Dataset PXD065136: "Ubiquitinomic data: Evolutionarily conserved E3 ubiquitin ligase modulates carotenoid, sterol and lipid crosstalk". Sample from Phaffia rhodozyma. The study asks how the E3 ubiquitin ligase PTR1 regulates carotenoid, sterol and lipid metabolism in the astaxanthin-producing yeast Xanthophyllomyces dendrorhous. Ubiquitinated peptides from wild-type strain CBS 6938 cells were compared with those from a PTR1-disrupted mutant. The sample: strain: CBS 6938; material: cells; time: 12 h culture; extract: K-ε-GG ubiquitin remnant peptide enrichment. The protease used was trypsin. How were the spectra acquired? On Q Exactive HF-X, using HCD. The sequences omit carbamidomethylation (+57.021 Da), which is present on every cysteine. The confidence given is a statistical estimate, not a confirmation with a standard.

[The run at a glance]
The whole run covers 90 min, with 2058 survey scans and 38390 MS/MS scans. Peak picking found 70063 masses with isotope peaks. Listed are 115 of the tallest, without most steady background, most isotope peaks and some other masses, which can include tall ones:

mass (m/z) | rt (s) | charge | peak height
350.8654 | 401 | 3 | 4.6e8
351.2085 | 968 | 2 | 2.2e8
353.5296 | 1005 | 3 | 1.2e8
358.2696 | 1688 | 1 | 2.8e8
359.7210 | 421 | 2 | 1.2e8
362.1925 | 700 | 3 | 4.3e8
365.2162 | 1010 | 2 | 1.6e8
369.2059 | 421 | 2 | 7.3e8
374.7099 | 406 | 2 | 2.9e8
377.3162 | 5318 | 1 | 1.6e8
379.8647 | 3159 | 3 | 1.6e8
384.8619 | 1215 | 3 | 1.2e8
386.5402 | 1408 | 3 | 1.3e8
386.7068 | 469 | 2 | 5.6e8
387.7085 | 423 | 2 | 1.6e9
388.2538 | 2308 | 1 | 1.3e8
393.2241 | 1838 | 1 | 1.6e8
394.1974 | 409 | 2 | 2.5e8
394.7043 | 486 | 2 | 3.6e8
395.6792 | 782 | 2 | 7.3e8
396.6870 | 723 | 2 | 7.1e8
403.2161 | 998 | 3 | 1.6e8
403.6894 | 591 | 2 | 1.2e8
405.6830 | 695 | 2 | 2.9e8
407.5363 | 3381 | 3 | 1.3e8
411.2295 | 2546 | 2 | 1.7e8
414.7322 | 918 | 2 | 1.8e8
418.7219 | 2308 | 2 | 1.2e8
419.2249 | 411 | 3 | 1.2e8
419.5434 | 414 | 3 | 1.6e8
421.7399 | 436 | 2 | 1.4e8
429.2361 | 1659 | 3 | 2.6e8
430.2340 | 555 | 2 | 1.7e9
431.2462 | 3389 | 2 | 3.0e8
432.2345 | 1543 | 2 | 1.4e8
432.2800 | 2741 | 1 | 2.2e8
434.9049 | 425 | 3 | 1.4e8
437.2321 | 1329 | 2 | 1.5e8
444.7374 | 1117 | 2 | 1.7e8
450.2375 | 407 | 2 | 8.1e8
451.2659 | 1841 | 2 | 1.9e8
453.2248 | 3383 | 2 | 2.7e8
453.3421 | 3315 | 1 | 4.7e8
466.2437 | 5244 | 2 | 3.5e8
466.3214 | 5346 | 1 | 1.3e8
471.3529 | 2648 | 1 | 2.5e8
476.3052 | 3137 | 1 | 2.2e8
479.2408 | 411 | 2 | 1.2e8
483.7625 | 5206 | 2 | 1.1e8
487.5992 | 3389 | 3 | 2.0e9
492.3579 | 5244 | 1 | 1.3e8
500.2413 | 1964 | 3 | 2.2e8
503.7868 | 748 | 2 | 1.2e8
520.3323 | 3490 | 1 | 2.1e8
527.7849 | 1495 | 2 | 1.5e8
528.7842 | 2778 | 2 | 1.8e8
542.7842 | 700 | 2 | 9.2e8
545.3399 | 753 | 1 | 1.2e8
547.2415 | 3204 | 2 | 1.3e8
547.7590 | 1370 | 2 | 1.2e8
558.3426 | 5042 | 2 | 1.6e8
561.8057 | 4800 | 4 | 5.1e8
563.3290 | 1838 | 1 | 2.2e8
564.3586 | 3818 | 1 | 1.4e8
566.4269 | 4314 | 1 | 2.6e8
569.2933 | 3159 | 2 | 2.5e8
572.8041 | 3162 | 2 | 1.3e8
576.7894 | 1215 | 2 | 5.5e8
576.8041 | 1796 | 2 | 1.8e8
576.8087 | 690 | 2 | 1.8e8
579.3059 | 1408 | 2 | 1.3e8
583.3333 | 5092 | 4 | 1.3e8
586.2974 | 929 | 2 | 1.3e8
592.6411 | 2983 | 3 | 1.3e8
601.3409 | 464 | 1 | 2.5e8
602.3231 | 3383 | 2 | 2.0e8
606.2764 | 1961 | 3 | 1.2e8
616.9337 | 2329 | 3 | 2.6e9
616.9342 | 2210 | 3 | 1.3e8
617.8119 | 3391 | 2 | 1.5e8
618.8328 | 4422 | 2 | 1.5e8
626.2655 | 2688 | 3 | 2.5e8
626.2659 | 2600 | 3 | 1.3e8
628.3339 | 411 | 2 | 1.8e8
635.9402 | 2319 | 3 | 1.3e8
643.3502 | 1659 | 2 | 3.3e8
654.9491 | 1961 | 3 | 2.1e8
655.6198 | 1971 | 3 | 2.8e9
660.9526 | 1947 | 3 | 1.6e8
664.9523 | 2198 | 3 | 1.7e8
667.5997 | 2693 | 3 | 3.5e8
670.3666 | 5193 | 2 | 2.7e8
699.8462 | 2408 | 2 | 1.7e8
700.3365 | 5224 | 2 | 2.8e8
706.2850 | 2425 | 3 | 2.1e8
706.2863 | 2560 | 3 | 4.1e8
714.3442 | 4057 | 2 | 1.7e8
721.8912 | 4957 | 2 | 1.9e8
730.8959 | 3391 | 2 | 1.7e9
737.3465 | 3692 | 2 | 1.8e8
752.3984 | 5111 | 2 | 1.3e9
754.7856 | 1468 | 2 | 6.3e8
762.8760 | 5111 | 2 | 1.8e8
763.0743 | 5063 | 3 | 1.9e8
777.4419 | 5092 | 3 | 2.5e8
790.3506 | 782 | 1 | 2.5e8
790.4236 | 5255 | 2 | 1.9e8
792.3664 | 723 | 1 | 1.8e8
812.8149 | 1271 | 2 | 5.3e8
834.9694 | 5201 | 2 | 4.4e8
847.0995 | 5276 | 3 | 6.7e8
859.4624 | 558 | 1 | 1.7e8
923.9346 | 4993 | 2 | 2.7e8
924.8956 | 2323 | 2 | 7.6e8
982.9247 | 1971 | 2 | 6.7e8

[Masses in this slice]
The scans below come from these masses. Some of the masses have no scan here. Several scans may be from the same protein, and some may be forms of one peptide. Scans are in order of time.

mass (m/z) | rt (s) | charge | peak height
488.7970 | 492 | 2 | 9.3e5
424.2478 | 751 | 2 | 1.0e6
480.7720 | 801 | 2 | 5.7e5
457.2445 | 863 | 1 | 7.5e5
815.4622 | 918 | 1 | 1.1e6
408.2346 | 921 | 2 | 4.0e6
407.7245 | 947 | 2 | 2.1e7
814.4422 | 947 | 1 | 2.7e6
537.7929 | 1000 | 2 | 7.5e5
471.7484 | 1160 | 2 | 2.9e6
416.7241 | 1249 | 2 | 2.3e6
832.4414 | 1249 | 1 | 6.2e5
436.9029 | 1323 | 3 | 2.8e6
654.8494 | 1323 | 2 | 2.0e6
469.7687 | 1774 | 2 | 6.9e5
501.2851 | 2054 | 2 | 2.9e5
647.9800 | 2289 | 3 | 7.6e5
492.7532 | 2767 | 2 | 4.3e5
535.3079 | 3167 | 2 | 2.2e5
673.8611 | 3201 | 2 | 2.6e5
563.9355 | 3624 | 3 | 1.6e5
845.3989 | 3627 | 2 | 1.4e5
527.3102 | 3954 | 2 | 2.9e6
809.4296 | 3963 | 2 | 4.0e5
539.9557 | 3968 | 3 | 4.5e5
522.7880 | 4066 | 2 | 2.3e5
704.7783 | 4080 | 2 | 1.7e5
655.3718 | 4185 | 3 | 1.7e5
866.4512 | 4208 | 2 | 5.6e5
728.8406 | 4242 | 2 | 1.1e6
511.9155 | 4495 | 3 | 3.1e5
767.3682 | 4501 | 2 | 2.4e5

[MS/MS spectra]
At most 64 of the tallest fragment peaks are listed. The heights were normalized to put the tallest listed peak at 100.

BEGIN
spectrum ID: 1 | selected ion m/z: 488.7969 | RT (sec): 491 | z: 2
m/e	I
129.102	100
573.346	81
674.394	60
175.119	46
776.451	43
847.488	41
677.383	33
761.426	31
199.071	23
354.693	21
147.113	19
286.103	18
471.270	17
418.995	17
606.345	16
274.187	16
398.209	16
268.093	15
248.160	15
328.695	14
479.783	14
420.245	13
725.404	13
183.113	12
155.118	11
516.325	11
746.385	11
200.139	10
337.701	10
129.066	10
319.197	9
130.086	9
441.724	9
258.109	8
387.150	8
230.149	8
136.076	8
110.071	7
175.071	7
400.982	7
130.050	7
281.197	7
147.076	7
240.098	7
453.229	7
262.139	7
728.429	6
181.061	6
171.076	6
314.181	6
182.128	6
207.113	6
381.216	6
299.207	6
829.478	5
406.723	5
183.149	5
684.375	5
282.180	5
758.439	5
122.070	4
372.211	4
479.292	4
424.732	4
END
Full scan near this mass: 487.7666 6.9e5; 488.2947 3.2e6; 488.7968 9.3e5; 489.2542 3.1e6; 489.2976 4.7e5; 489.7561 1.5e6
Peptide: KAVASVTATK isolated at M+1
Estimated probability: 99%
Interpreted peaks:
y1-18	129.102
y1-17	130.086
y1	147.113
b2-18	182.128
b2-17	183.113
b2	200.139
y2-18	230.149
y2	248.160
b3-18	281.197
b3-17	282.180
b3	299.207
y3	319.197
y4	420.245
p-18^2	479.292
p-17^2	479.783
y6	606.345
y7	677.383
b8	728.429
y8-18	758.439
y8	776.451
b9	829.478
y9	847.488

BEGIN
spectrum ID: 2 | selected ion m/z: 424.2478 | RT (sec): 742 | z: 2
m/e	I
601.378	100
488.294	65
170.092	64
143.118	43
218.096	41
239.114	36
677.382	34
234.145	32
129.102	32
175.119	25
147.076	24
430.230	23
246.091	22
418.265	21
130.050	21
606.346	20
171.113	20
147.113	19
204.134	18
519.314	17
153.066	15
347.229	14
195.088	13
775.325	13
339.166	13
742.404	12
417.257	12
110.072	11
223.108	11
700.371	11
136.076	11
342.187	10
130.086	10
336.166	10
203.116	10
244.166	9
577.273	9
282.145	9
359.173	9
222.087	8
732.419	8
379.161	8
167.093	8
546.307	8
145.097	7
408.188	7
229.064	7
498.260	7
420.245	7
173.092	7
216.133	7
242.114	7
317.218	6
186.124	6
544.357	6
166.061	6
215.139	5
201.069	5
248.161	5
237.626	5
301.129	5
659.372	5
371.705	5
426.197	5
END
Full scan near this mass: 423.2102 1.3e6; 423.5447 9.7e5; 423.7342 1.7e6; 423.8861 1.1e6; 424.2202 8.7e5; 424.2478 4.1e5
Peptide: AVASVTATK
Estimated probability: 99%
Interpreted peaks:
y1-18	129.102
y1-17	130.086
a2	143.118
y1	147.113
b2	171.113
y2	248.161
y4	420.245
y5	519.314
y6	606.346
y7-18	659.372
y7	677.382

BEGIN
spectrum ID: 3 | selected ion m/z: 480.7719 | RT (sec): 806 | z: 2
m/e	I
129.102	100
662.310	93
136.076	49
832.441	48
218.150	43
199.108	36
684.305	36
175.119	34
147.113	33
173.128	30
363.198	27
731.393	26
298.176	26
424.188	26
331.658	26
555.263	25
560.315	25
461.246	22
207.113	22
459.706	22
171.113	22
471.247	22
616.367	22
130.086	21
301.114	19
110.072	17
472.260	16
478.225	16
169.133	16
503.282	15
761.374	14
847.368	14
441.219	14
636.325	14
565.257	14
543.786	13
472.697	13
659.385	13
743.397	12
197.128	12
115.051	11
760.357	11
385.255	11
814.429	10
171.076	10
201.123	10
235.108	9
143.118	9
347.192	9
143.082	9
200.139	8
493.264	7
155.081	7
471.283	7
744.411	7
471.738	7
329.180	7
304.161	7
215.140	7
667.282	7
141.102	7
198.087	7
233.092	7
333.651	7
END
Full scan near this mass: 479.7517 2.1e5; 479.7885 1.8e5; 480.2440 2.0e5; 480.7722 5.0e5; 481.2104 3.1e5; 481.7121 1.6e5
Peptide: KTDLGVEAK
Estimated probability: 99%
Interpreted peaks:
y1-18	129.102
y1-17	130.086
y1	147.113
y2-18	200.139
y2-17	201.123
y2	218.150
y3-18	329.180
y3	347.192
b7-18^2	363.198
p-17^2	472.260
y5	503.282
y6	616.367
y7	731.393
b7	743.397
b8	814.429
y8	832.441

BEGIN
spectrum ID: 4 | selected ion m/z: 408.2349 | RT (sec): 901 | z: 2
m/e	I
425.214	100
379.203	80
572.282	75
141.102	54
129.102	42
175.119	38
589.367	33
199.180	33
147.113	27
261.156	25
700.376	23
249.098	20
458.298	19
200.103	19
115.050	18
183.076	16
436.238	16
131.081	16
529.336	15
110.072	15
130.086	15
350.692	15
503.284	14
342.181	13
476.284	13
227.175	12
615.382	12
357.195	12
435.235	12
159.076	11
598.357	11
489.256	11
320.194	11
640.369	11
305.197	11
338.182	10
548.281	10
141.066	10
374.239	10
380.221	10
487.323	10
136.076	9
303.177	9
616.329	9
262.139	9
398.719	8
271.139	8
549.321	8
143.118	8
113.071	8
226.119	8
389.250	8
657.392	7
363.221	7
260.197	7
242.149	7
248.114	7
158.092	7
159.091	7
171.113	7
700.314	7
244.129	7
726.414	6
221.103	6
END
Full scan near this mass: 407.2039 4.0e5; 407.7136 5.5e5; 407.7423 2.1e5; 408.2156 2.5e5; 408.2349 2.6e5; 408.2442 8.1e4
Peptide: GTQAPTIK
Estimated probability: 85%
Interpreted peaks:
y1-18	129.102
y1-17	130.086
a2	131.081
b2-18	141.066
y1	147.113
b2	159.076
y2	260.197
y6-18^2	320.194
y4	458.298
y5	529.336
y6-17	640.369
y6	657.392

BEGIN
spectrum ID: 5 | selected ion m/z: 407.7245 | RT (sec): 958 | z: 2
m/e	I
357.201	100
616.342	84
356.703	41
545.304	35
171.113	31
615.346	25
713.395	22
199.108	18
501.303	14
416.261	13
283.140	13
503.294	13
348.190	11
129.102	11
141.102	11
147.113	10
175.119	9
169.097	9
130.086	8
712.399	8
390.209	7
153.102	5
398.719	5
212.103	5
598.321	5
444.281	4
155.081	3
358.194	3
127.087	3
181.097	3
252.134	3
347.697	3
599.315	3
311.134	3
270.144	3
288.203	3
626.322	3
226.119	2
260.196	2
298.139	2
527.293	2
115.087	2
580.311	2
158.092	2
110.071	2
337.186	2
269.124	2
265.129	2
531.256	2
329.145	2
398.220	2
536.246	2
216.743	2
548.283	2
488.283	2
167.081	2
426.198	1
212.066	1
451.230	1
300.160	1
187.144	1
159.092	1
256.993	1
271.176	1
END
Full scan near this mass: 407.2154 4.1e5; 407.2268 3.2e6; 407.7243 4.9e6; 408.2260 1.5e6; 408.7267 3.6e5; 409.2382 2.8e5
Peptide: TPAEQLR
Estimated probability: 99%
Interpreted peaks:
internal-PA-28	141.102
y1-17	158.092
internal-PA	169.097
a2	171.113
y1	175.119
b2-18	181.097
b2	199.108
b3-18	252.134
b3	270.144
y2-17	271.176
y2	288.203
internal-PAE	298.139
y5-17^2	300.160
internal-AEQ-18	311.134
internal-AEQ	329.145
y6^2	357.201
p-18^2	398.719
y3	416.261
internal-PAEQ	426.198
y4-18	527.293
y4	545.304
y5-17	599.315
y5	616.342
y6	713.395

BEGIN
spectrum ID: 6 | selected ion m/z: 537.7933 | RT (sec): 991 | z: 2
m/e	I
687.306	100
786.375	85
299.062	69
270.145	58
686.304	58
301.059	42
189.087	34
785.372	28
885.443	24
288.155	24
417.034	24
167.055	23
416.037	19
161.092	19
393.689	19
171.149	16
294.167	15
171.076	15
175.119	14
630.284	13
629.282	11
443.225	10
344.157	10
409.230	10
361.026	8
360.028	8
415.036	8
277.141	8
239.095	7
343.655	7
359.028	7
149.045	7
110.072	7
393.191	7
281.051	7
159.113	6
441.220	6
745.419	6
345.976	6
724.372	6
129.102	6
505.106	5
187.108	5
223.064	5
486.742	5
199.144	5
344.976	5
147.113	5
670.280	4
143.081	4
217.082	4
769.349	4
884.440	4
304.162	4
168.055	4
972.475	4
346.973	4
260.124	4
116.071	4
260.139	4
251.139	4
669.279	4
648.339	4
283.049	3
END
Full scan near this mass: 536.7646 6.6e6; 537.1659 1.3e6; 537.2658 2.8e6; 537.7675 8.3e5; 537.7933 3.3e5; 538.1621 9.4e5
Peptide: TDLGVEAK[GG]K
Estimated probability: 90%
Interpreted peaks:
y1-18	129.102
y1	147.113
a2	189.087
b2	217.082
y6	745.419

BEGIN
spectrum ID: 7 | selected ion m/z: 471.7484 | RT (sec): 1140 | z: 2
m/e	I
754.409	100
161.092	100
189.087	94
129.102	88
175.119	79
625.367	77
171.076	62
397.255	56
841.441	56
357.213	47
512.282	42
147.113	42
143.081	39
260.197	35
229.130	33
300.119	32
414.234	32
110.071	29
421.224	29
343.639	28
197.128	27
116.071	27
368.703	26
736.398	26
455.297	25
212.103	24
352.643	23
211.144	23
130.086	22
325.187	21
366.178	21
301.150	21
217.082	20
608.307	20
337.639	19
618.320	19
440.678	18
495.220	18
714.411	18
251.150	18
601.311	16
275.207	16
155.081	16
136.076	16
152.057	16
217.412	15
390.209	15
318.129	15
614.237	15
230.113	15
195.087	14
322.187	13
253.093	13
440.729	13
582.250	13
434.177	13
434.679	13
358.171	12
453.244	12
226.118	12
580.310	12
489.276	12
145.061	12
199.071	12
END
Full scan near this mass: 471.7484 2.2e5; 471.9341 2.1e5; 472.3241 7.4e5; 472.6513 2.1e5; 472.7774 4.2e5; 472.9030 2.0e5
Peptide: TSEIDHLK
Estimated probability: 99%
Interpreted peaks:
imm H	110.071
y1-18	129.102
y1-17	130.086
y1	147.113
a2	161.092
b2-18	171.076
b2	189.087
internal-SE-18	199.071
internal-SE	217.082
internal-HL	251.150
internal-DH	253.093
y2	260.197
b3-18	300.119
b3	318.129
internal-IDH	366.178
y6-18^2	368.703
y3	397.255
y7^2	421.224
internal-EIDH	495.220
y4	512.282
y5	625.367
y6-18	736.398
y6	754.409
y7	841.441

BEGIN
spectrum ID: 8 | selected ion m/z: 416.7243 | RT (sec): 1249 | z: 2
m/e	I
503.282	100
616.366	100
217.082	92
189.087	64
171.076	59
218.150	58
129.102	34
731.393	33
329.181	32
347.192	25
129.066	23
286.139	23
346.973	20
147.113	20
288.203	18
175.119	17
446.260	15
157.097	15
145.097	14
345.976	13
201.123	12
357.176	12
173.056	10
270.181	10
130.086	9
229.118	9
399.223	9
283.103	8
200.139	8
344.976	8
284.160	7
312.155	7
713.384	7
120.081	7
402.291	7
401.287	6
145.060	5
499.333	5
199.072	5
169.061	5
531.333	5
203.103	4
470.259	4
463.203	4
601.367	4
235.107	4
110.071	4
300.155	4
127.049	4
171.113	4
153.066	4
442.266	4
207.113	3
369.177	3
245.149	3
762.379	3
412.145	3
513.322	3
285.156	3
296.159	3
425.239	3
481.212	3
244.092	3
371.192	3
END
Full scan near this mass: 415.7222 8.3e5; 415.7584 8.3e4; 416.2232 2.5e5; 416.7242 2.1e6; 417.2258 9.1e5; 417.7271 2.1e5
Compared with scan 3, this peptide measures about 128.10 Da lighter. The peaks in common include that scan's y1, y2, y3, y5, y6 and y7.
Peptide: TDLGVEAK
Estimated probability: 99%
Interpreted peaks:
y1-18	129.102
y1-17	130.086
y1	147.113
internal-GV	157.097
internal-LG	171.113
a2	189.087
b2-18	199.072
y2-18	200.139
y2-17	201.123
b2	217.082
y2	218.150
internal-DL	229.118
internal-LGV	270.181
internal-DLG	286.139
internal-VEA	300.155
b3-18	312.155
y3-18	329.181
y3	347.192
internal-GVEA	357.176
b4-18	369.177
internal-LGVE	399.223
y4	446.260
y5	503.282
y6	616.366
y7-18	713.384
y7	731.393

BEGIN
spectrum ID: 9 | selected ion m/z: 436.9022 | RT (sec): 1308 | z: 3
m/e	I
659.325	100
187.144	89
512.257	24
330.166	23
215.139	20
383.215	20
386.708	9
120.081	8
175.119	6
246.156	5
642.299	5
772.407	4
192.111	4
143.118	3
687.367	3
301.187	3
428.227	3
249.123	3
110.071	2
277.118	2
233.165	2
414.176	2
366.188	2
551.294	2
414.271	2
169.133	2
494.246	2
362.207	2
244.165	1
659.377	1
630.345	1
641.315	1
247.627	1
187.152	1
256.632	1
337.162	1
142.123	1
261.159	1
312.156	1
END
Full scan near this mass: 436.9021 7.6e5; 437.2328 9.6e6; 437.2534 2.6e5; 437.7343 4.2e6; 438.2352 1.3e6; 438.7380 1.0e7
Peptide: TIHGAAAGSEIGPK
Estimated probability: 99%
Interpreted peaks:
imm H	110.071
a2	187.144
b2	215.139
y2	244.165
y3	301.187
internal-SEI-18	312.156
internal-SEI	330.166
internal-HGAA	337.162
y4	414.271
b6	551.294
y6	630.345
y7	687.367
Another precursor seems to contribute: TLFEHAR, 2+, precursor 437.23. Ions: y1 175.119, y2 246.156, b3 362.207, y3 383.215, y4 512.257, y5 659.325, y6 772.407

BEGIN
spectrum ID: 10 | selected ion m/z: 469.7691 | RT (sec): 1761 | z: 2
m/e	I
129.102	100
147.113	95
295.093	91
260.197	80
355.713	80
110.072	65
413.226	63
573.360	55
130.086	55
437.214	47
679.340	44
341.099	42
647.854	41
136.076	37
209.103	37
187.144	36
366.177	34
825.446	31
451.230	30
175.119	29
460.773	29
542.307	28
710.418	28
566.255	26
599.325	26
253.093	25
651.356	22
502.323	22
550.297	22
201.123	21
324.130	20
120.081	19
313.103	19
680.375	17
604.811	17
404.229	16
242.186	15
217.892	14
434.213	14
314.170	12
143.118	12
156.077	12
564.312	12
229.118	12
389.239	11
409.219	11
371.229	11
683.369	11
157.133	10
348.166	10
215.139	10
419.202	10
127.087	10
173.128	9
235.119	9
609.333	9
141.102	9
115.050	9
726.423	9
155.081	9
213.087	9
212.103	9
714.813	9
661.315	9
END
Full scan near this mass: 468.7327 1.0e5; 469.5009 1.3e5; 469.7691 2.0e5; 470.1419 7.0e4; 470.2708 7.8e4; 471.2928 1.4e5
Peptide: IDHAIELK
Estimated probability: 99%
Interpreted peaks:
imm H	110.072
y1-18	129.102
y1-17	130.086
y1	147.113
a2	201.123
internal-HA	209.103
b2	229.118
y2-18	242.186
internal-DH	253.093
y2	260.197
internal-AIE	314.170
internal-DHA	324.130
b3-18	348.166
y6^2	355.713
b3	366.177
y3-18	371.229
y3	389.239
a4	409.219
y7^2	413.226
b4-18	419.202
b4	437.214
internal-HAIE	451.230
y4	502.323
b5	550.297
y5	573.360
b6	679.340
y6	710.418
y7	825.446

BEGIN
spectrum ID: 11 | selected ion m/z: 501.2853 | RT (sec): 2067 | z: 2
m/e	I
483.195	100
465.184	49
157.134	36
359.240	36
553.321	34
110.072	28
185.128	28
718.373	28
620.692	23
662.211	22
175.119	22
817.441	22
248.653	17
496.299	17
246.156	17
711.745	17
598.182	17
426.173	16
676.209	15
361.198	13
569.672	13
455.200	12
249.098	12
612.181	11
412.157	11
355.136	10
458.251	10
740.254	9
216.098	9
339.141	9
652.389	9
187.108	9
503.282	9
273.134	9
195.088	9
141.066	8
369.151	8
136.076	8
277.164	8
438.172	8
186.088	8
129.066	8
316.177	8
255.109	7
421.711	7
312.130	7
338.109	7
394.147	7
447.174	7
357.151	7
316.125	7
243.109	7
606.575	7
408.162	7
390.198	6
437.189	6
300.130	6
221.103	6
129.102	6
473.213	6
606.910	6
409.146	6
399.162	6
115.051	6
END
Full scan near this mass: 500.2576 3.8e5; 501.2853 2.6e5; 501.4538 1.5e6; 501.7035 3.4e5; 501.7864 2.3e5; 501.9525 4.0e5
Peptide: ALVSQLNEK
Estimated probability: 99%
Interpreted peaks:
y1-18	129.102
a2	157.134
b2	185.128
y5^2	316.177
y3	390.198
y4	503.282
y6	718.373
y7	817.441

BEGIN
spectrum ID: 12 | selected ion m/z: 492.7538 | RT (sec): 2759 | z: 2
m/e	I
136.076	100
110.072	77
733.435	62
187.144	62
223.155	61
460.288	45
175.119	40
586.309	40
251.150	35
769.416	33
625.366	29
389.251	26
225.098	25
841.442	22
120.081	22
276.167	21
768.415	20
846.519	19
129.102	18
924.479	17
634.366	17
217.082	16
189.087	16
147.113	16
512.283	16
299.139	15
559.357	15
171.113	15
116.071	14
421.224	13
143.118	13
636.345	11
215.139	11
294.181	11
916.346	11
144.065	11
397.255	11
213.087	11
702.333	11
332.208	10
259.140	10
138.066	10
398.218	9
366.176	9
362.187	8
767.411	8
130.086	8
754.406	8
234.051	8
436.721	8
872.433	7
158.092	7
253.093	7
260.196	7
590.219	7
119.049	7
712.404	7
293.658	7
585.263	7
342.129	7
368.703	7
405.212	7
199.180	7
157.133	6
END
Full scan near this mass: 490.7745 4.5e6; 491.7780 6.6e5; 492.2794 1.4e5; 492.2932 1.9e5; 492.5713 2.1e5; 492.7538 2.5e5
Compared with scan 7, the neutral mass is about 42.01 Da heavier. The peaks in common include that scan's y1, y2, y3, y4, y5, y6, y7 and y7^2.
Peptide: [Acetyl]-TSEIDHLK
Estimated probability: 99%
Interpreted peaks:
imm H	110.072
a1	116.071
y1-18	129.102
y1-17	130.086
b1	144.065
y1	147.113
b2-18	213.087
y2	260.196
b3-18	342.129
internal-IDH	366.176
y6-18^2	368.703
y3	397.255
y7^2	421.224
y4	512.283
y5	625.366
y6	754.406
y7	841.442
Another precursor seems to contribute: YYSHSYDVAITR, 3+, precursor 492.24. Ions: y1 175.119, y2 276.167, y3 389.251, y4 460.288, y5 559.357, b7 916.346, y8 924.479

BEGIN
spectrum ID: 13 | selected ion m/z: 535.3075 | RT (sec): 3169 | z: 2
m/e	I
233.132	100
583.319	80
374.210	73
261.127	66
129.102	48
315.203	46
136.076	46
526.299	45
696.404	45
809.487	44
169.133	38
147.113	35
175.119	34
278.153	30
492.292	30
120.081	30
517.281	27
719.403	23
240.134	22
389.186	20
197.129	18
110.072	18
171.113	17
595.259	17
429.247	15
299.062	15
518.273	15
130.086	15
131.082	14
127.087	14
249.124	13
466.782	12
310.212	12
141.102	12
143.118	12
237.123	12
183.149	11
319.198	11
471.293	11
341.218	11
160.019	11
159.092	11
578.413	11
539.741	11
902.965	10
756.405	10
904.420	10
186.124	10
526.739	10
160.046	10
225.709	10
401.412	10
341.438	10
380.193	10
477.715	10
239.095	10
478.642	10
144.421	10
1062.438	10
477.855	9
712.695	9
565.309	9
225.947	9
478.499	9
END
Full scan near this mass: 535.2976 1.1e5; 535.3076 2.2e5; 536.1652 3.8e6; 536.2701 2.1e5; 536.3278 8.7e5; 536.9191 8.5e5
Peptide: M[Oxidation]ILIGPPGAGK
Estimated probability: 99%
Interpreted peaks:
y1-18	129.102
y1-17	130.086
y1	147.113
y2-18	186.124
b2-64	197.129
a2	233.132
b2	261.127
b3-64	310.212
b3	374.210
internal-PPGAG	380.193
y5	429.247
y6	526.299
y7	583.319
y8	696.404
y9	809.487

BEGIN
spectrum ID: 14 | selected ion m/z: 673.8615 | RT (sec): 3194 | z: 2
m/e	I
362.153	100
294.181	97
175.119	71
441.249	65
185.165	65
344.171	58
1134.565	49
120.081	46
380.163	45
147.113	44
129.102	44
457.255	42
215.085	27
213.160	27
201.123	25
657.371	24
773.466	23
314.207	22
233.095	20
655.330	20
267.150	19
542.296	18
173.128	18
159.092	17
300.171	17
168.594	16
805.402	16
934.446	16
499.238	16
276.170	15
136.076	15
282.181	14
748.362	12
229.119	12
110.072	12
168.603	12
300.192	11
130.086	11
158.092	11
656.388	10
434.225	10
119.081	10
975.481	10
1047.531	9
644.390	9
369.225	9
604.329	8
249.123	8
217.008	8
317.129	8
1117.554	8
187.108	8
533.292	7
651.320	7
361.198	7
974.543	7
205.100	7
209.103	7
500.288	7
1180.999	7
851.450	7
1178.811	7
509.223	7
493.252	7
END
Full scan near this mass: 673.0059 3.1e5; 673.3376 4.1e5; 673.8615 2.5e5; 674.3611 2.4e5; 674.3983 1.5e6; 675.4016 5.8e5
Peptide: IVSLENSAVDATK
Estimated probability: 99%
Interpreted peaks:
y1-18	129.102
y1-17	130.086
y1	147.113
a2	185.165
b2	213.160
b3-18	282.181
b3	300.192
y4	434.225
y5	533.292
y6	604.329
y8	805.402
y9	934.446
y10	1047.531
y11	1134.565

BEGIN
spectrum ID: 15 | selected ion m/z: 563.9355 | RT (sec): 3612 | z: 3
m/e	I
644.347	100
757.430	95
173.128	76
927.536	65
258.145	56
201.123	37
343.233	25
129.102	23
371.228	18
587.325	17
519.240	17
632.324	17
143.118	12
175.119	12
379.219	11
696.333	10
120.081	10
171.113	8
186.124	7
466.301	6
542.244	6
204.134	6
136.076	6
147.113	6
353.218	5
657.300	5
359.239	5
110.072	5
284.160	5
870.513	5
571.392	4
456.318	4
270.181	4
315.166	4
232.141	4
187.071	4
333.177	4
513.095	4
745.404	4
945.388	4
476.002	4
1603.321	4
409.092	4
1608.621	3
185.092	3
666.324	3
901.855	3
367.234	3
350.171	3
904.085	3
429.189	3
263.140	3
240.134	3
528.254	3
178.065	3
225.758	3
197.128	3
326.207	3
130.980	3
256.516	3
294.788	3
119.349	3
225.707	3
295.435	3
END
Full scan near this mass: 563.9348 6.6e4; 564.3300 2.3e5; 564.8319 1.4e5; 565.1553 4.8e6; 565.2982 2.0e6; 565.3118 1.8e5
Peptide: GSHFVECQLLGEEGK
Estimated probability: 90%
Interpreted peaks:
imm H	110.072
imm F	120.081
y1-18	129.102
y1	147.113
y2-18	186.124
y2	204.134
y3-18	315.166
y3	333.177
b4	429.189
y5	519.240
b5	528.254
y6	632.324
b6	657.300
y12-17^2	696.333
y7	745.404
b8	945.388

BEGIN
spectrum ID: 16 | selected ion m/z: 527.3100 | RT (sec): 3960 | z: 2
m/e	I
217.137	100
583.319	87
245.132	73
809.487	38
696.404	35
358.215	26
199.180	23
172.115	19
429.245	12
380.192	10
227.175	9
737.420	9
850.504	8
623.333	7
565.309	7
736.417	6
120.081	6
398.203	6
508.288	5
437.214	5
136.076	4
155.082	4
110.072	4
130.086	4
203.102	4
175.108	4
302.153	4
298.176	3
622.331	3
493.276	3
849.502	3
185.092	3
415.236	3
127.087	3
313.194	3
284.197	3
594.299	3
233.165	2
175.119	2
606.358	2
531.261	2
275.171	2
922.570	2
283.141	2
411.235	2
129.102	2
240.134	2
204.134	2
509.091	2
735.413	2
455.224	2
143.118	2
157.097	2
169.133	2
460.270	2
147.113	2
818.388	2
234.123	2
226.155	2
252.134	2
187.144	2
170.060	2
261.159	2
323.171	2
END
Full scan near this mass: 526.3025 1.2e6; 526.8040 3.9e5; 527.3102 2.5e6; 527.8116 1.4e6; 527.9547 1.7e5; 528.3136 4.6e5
Against scan 13, the neutral mass is about 16.00 Da lighter. Recurring here: that scan's y1, y5, y7, y8 and y9. Shifted by that mass: scan 13's b2 to 245.132, b3 to 358.215.
Peptide: MILIGPPGAGK
Estimated probability: 99%
Interpreted peaks:
internal-GP-28	127.087
y1-18	129.102
y1-17	130.086
y1	147.113
internal-GP	155.082
internal-IL-28	199.180
y2	204.134
a2	217.137
internal-IL	227.175
b2	245.132
internal-GPP	252.134
y3	275.171
internal-PGAG	283.141
internal-LIG	284.197
internal-PPGA	323.171
b3	358.215
internal-PPGAG	380.192
y5	429.245
y7	583.319
y8	696.404
y9	809.487
y10	922.570

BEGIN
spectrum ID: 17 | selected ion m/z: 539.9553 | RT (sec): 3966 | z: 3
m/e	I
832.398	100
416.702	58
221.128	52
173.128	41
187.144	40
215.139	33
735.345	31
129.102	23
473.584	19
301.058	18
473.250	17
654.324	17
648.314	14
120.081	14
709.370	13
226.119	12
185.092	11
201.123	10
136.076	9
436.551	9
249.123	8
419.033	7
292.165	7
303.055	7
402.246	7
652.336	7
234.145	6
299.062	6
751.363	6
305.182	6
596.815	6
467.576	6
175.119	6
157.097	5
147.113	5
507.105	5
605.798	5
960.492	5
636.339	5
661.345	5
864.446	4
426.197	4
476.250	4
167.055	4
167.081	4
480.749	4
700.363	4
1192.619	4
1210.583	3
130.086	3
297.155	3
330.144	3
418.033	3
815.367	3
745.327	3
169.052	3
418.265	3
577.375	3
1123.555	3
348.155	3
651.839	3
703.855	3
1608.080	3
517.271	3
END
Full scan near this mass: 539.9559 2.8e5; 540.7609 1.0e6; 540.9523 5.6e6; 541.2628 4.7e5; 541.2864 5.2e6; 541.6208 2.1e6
Peptide: TVPQAEKLDSMLASK
Estimated probability: 99%
Interpreted peaks:
y1-18	129.102
y1-17	130.086
y1	147.113
a2	173.128
b2	201.123
y2	234.145
y3	305.182
y4	418.265
y13^3	473.250
y13^3 isotope	473.584
y11^2	596.815
y6	636.339
y12-18^2	651.839
y12-17^2	652.336
y13-18^2	700.363
y13^2	709.370
y7	751.363
y8	864.446
y11	1192.619
Another precursor seems to contribute: TLVPSYKPAYYYR, 3+, precursor 540.95. Ions: y1 175.119, b2 215.139, y5 735.345, y6 832.398, y7 960.492, y8 1123.555, y9 1210.583

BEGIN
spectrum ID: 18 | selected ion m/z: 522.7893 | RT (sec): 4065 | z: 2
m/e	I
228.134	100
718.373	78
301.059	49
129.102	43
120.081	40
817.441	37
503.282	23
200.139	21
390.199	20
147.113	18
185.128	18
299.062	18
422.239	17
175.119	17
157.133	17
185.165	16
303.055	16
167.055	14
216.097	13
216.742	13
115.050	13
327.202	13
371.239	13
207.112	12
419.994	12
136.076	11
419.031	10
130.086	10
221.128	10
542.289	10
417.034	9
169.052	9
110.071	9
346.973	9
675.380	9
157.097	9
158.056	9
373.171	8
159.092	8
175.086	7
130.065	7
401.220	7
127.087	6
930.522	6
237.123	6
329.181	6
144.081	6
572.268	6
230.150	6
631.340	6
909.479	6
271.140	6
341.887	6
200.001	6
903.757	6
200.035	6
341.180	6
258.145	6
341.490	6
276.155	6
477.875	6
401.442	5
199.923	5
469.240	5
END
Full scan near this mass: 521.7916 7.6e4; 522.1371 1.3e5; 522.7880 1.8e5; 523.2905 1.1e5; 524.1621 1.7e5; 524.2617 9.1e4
Relative to scan 11, this peptide measures about 43.01 Da heavier. Shared peaks include that scan's y3, y4, y6 and y7. Shifted by that mass: that scan's b2 to 228.134.
Peptide: [Carbamyl]-ALVSQLNEK
Estimated probability: 90%
Interpreted peaks:
b1	115.050
y1-18	129.102
y1-17	130.086
y1	147.113
a2	200.139
internal-SQ	216.097
b2	228.134
y2-18	258.145
y2	276.155
b3	327.202
internal-SQL	329.181
y3-17	373.171
y3	390.199
y4	503.282
b5	542.289
y5	631.340
y6	718.373
y7	817.441
y8	930.522

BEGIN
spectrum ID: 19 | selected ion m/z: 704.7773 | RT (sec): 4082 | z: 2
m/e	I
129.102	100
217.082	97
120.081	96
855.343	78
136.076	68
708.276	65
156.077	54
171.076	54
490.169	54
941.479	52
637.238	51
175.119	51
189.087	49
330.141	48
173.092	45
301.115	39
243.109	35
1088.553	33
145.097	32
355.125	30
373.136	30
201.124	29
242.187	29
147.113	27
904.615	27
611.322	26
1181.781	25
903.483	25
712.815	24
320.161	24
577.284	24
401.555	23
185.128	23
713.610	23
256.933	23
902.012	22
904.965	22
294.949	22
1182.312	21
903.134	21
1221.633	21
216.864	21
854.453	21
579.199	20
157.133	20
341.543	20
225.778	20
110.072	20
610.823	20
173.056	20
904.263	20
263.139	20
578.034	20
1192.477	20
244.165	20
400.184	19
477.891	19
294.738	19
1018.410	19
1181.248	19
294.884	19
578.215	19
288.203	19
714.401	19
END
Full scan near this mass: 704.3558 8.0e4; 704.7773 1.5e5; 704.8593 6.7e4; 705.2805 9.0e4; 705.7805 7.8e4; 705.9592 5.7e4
Peptide: TDSSYFAFCSSH
Estimated probability: 99%
Interpreted peaks:
imm H	110.072
imm F	120.081
imm Y	136.076
y1	156.077
a2	189.087
b2	217.082
y2	243.109
y3	330.141
b4-18	373.136
y4	490.169
y5	637.238
y6	708.276
y7	855.343
y8	1018.410
y10	1192.477

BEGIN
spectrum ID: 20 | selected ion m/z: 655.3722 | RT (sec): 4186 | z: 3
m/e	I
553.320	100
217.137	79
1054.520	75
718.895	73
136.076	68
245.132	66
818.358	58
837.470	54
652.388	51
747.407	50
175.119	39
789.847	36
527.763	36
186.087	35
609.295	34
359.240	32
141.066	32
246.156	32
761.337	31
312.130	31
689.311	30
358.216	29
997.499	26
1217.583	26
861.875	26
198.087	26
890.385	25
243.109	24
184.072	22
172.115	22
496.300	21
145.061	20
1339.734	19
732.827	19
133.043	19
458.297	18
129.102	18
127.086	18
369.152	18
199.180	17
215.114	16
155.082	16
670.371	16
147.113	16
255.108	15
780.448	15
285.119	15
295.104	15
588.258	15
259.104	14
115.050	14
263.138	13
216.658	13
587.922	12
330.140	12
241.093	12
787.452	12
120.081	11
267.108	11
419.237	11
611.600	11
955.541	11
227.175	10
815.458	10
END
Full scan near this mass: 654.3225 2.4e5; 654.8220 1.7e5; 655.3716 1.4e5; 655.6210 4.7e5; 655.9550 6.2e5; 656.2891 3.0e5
Against scan 16, this peptide measures about 910.49 Da heavier. Recurring here: scan 16's b2, b3 and y1. Moved by the same mass: scan 16's y5 to 1339.734 (y13 here).
Peptide: MILIGPPGAGK[GG]GTQAPTIK
Estimated probability: 90%
Interpreted peaks:
y1-18	129.102
y1	147.113
a2	217.137
b2	245.132
b3	358.216
y4	458.297
y13^2	670.371
y14^2	718.895
y15^2	747.407
y8	815.458
y13	1339.734
Another precursor seems to contribute: GGAGSGGGSCYGCGQVGHLAR, 3+, precursor 655.62. Ions: b2 115.050, y1 175.119, b3 186.087, b4 243.109, y2 246.156, b5 330.140, y3 359.240, y4 496.300, y5 553.320, y6 652.388, y7 780.448, y8 837.470, y9 997.499, y10 1054.520, y11 1217.583

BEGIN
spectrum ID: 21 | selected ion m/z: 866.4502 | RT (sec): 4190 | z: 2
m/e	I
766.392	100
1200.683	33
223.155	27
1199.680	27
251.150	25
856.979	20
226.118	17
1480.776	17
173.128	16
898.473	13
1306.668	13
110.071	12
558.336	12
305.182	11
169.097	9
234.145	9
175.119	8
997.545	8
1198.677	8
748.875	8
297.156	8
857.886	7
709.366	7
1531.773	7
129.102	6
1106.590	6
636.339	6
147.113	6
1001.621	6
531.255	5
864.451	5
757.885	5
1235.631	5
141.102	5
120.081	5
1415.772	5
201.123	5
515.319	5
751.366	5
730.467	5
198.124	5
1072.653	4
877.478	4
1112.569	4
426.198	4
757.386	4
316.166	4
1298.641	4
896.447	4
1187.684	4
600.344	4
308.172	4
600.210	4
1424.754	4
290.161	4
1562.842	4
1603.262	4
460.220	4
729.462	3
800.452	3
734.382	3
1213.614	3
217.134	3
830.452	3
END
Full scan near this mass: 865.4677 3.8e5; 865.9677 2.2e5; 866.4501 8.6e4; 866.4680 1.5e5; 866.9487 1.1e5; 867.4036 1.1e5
Relative to scan 17, the neutral mass is about 114.04 Da heavier. Recurring here: scan 17's b2, y1, y2, y3, y6, y7 and y8. Shifted by that mass, divided by the ion's charge: that scan's y11 to 1306.668, y13^2 to 766.392.
Peptide: TVPQAEK[GG]LDSMLASK
Estimated probability: 99%
Interpreted peaks:
y1-18	129.102
y1	147.113
a2	173.128
b2	201.123
y2	234.145
internal-PQA	297.156
y3	305.182
internal-PQAE	426.198
y6	636.339
y7	751.366
y13-18^2	757.386
y13-17^2	757.885
y13^2	766.392
y8	864.451
y9	1106.590
y10	1235.631
y11	1306.668
y13	1531.773

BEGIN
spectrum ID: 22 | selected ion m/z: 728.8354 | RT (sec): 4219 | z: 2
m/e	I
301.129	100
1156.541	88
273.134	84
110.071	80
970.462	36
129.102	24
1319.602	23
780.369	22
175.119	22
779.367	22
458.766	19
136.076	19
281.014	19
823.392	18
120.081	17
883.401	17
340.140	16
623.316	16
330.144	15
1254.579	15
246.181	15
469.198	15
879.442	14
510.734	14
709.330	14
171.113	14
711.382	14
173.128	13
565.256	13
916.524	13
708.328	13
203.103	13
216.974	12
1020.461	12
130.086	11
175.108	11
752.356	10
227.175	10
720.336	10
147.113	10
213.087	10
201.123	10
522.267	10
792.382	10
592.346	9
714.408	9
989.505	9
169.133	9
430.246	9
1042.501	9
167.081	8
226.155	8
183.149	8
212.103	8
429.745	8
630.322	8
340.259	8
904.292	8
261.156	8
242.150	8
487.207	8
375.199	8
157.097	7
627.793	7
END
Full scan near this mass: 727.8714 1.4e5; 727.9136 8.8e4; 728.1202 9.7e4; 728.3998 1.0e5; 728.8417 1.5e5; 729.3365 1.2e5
Peptide: HYWFAETPYSR
Estimated probability: 99%
Interpreted peaks:
imm H	110.071
imm F	120.081
imm Y	136.076
y1	175.119
a2	273.134
b2	301.129
b3-18	469.198
b3	487.207
y4	522.267
y5	623.316
y6	752.356
y7	823.392
y8	970.462
y9	1156.541
y10	1319.602

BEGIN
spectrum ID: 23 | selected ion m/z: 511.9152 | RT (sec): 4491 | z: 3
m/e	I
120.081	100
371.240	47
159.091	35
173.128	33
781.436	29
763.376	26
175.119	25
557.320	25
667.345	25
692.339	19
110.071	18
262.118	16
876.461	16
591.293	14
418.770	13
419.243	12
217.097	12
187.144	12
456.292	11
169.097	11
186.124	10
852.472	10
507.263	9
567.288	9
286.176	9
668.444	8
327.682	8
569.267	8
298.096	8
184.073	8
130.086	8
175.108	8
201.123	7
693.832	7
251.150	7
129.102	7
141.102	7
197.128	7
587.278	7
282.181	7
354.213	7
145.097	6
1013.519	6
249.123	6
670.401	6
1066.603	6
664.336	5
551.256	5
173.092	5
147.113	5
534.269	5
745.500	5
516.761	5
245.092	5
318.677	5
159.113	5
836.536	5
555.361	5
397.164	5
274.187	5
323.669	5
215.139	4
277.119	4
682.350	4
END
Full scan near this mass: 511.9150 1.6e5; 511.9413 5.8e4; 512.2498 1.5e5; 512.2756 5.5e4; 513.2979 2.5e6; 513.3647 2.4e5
Peptide: FNVCHLATGDMLR
Estimated probability: 99%
Interpreted peaks:
imm H	110.071
imm F	120.081
y1	175.119
b2-17	245.092
b2	262.118
internal-LAT	286.176
internal-VCH	397.164
y3	419.243
y9^2	507.263
y4	534.269
y10^2	587.278
y5	591.293
y6	692.339
y12^2	693.832
y7	763.376
y8	876.461
y9	1013.519

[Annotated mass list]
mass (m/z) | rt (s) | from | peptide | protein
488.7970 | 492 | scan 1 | KAVASVTATK isolated at M+1 | ADK1
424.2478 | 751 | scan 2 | AVASVTATK | ADK1
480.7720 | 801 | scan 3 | KTDLGVEAK | ADK1
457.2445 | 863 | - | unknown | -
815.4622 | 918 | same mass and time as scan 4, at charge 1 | GTQAPTIK | ADK1
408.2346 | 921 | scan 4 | GTQAPTIK | ADK1
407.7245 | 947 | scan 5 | TPAEQLR | ADK1
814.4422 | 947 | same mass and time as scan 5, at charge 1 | TPAEQLR | ADK1
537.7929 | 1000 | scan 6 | TDLGVEAK[GG]K | ADK1
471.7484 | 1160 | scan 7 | TSEIDHLK | ADK1
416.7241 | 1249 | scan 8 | TDLGVEAK | ADK1
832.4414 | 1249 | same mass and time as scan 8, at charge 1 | TDLGVEAK | ADK1
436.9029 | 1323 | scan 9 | TIHGAAAGSEIGPK | SGNH hydrolase-type esterase domain (A0A0F7SKQ8)
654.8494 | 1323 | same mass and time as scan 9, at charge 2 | TIHGAAAGSEIGPK | SGNH hydrolase-type esterase domain (A0A0F7SKQ8)
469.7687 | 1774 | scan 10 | IDHAIELK | ADK1
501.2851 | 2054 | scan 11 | ALVSQLNEK | ADK1
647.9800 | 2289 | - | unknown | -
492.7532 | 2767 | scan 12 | [Acetyl]-TSEIDHLK | ADK1
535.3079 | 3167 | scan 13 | M[Oxidation]ILIGPPGAGK | ADK1
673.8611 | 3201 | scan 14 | IVSLENSAVDATK | ADK1
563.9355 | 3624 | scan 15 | GSHFVECQLLGEEGK | SGNH hydrolase-type esterase domain (A0A0F7SKQ8)
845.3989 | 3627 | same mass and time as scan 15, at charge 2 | GSHFVECQLLGEEGK | SGNH hydrolase-type esterase domain (A0A0F7SKQ8)
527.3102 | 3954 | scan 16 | MILIGPPGAGK | ADK1
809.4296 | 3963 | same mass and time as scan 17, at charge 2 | TVPQAEKLDSMLASK | ADK1
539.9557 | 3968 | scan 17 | TVPQAEKLDSMLASK | ADK1
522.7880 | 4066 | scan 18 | [Carbamyl]-ALVSQLNEK | ADK1
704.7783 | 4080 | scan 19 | TDSSYFAFCSSH | SGNH hydrolase-type esterase domain (A0A0F7SKQ8)
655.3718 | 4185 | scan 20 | MILIGPPGAGK[GG]GTQAPTIK | ADK1
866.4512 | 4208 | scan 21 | TVPQAEK[GG]LDSMLASK | ADK1
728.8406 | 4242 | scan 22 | HYWFAETPYSR | SGNH hydrolase-type esterase domain (A0A0F7SKQ8)
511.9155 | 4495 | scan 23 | FNVCHLATGDMLR | ADK1
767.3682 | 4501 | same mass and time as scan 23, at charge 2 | FNVCHLATGDMLR | ADK1

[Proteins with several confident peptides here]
- Scans 1, 2, 3, 4, 5, 6, 7, 8, 10, 11, 12, 13, 14, 16, 17, 18, 20, 21 and 23: 15 peptides of Adenylate kinase (ADK1, A0A0F7SFP0, Phaffia rhodozyma). These scans cover residues 2-67, 70-82, 88-97, 136-150 and 154-161 of its 263 residues.
- Scans 9, 15, 19 and 22: 4 peptides of SGNH hydrolase-type esterase domain (A0A0F7SKQ8, Phaffia rhodozyma). These scans cover residues 244-255, 504-514, 555-568 and 579-593 of its 606 residues.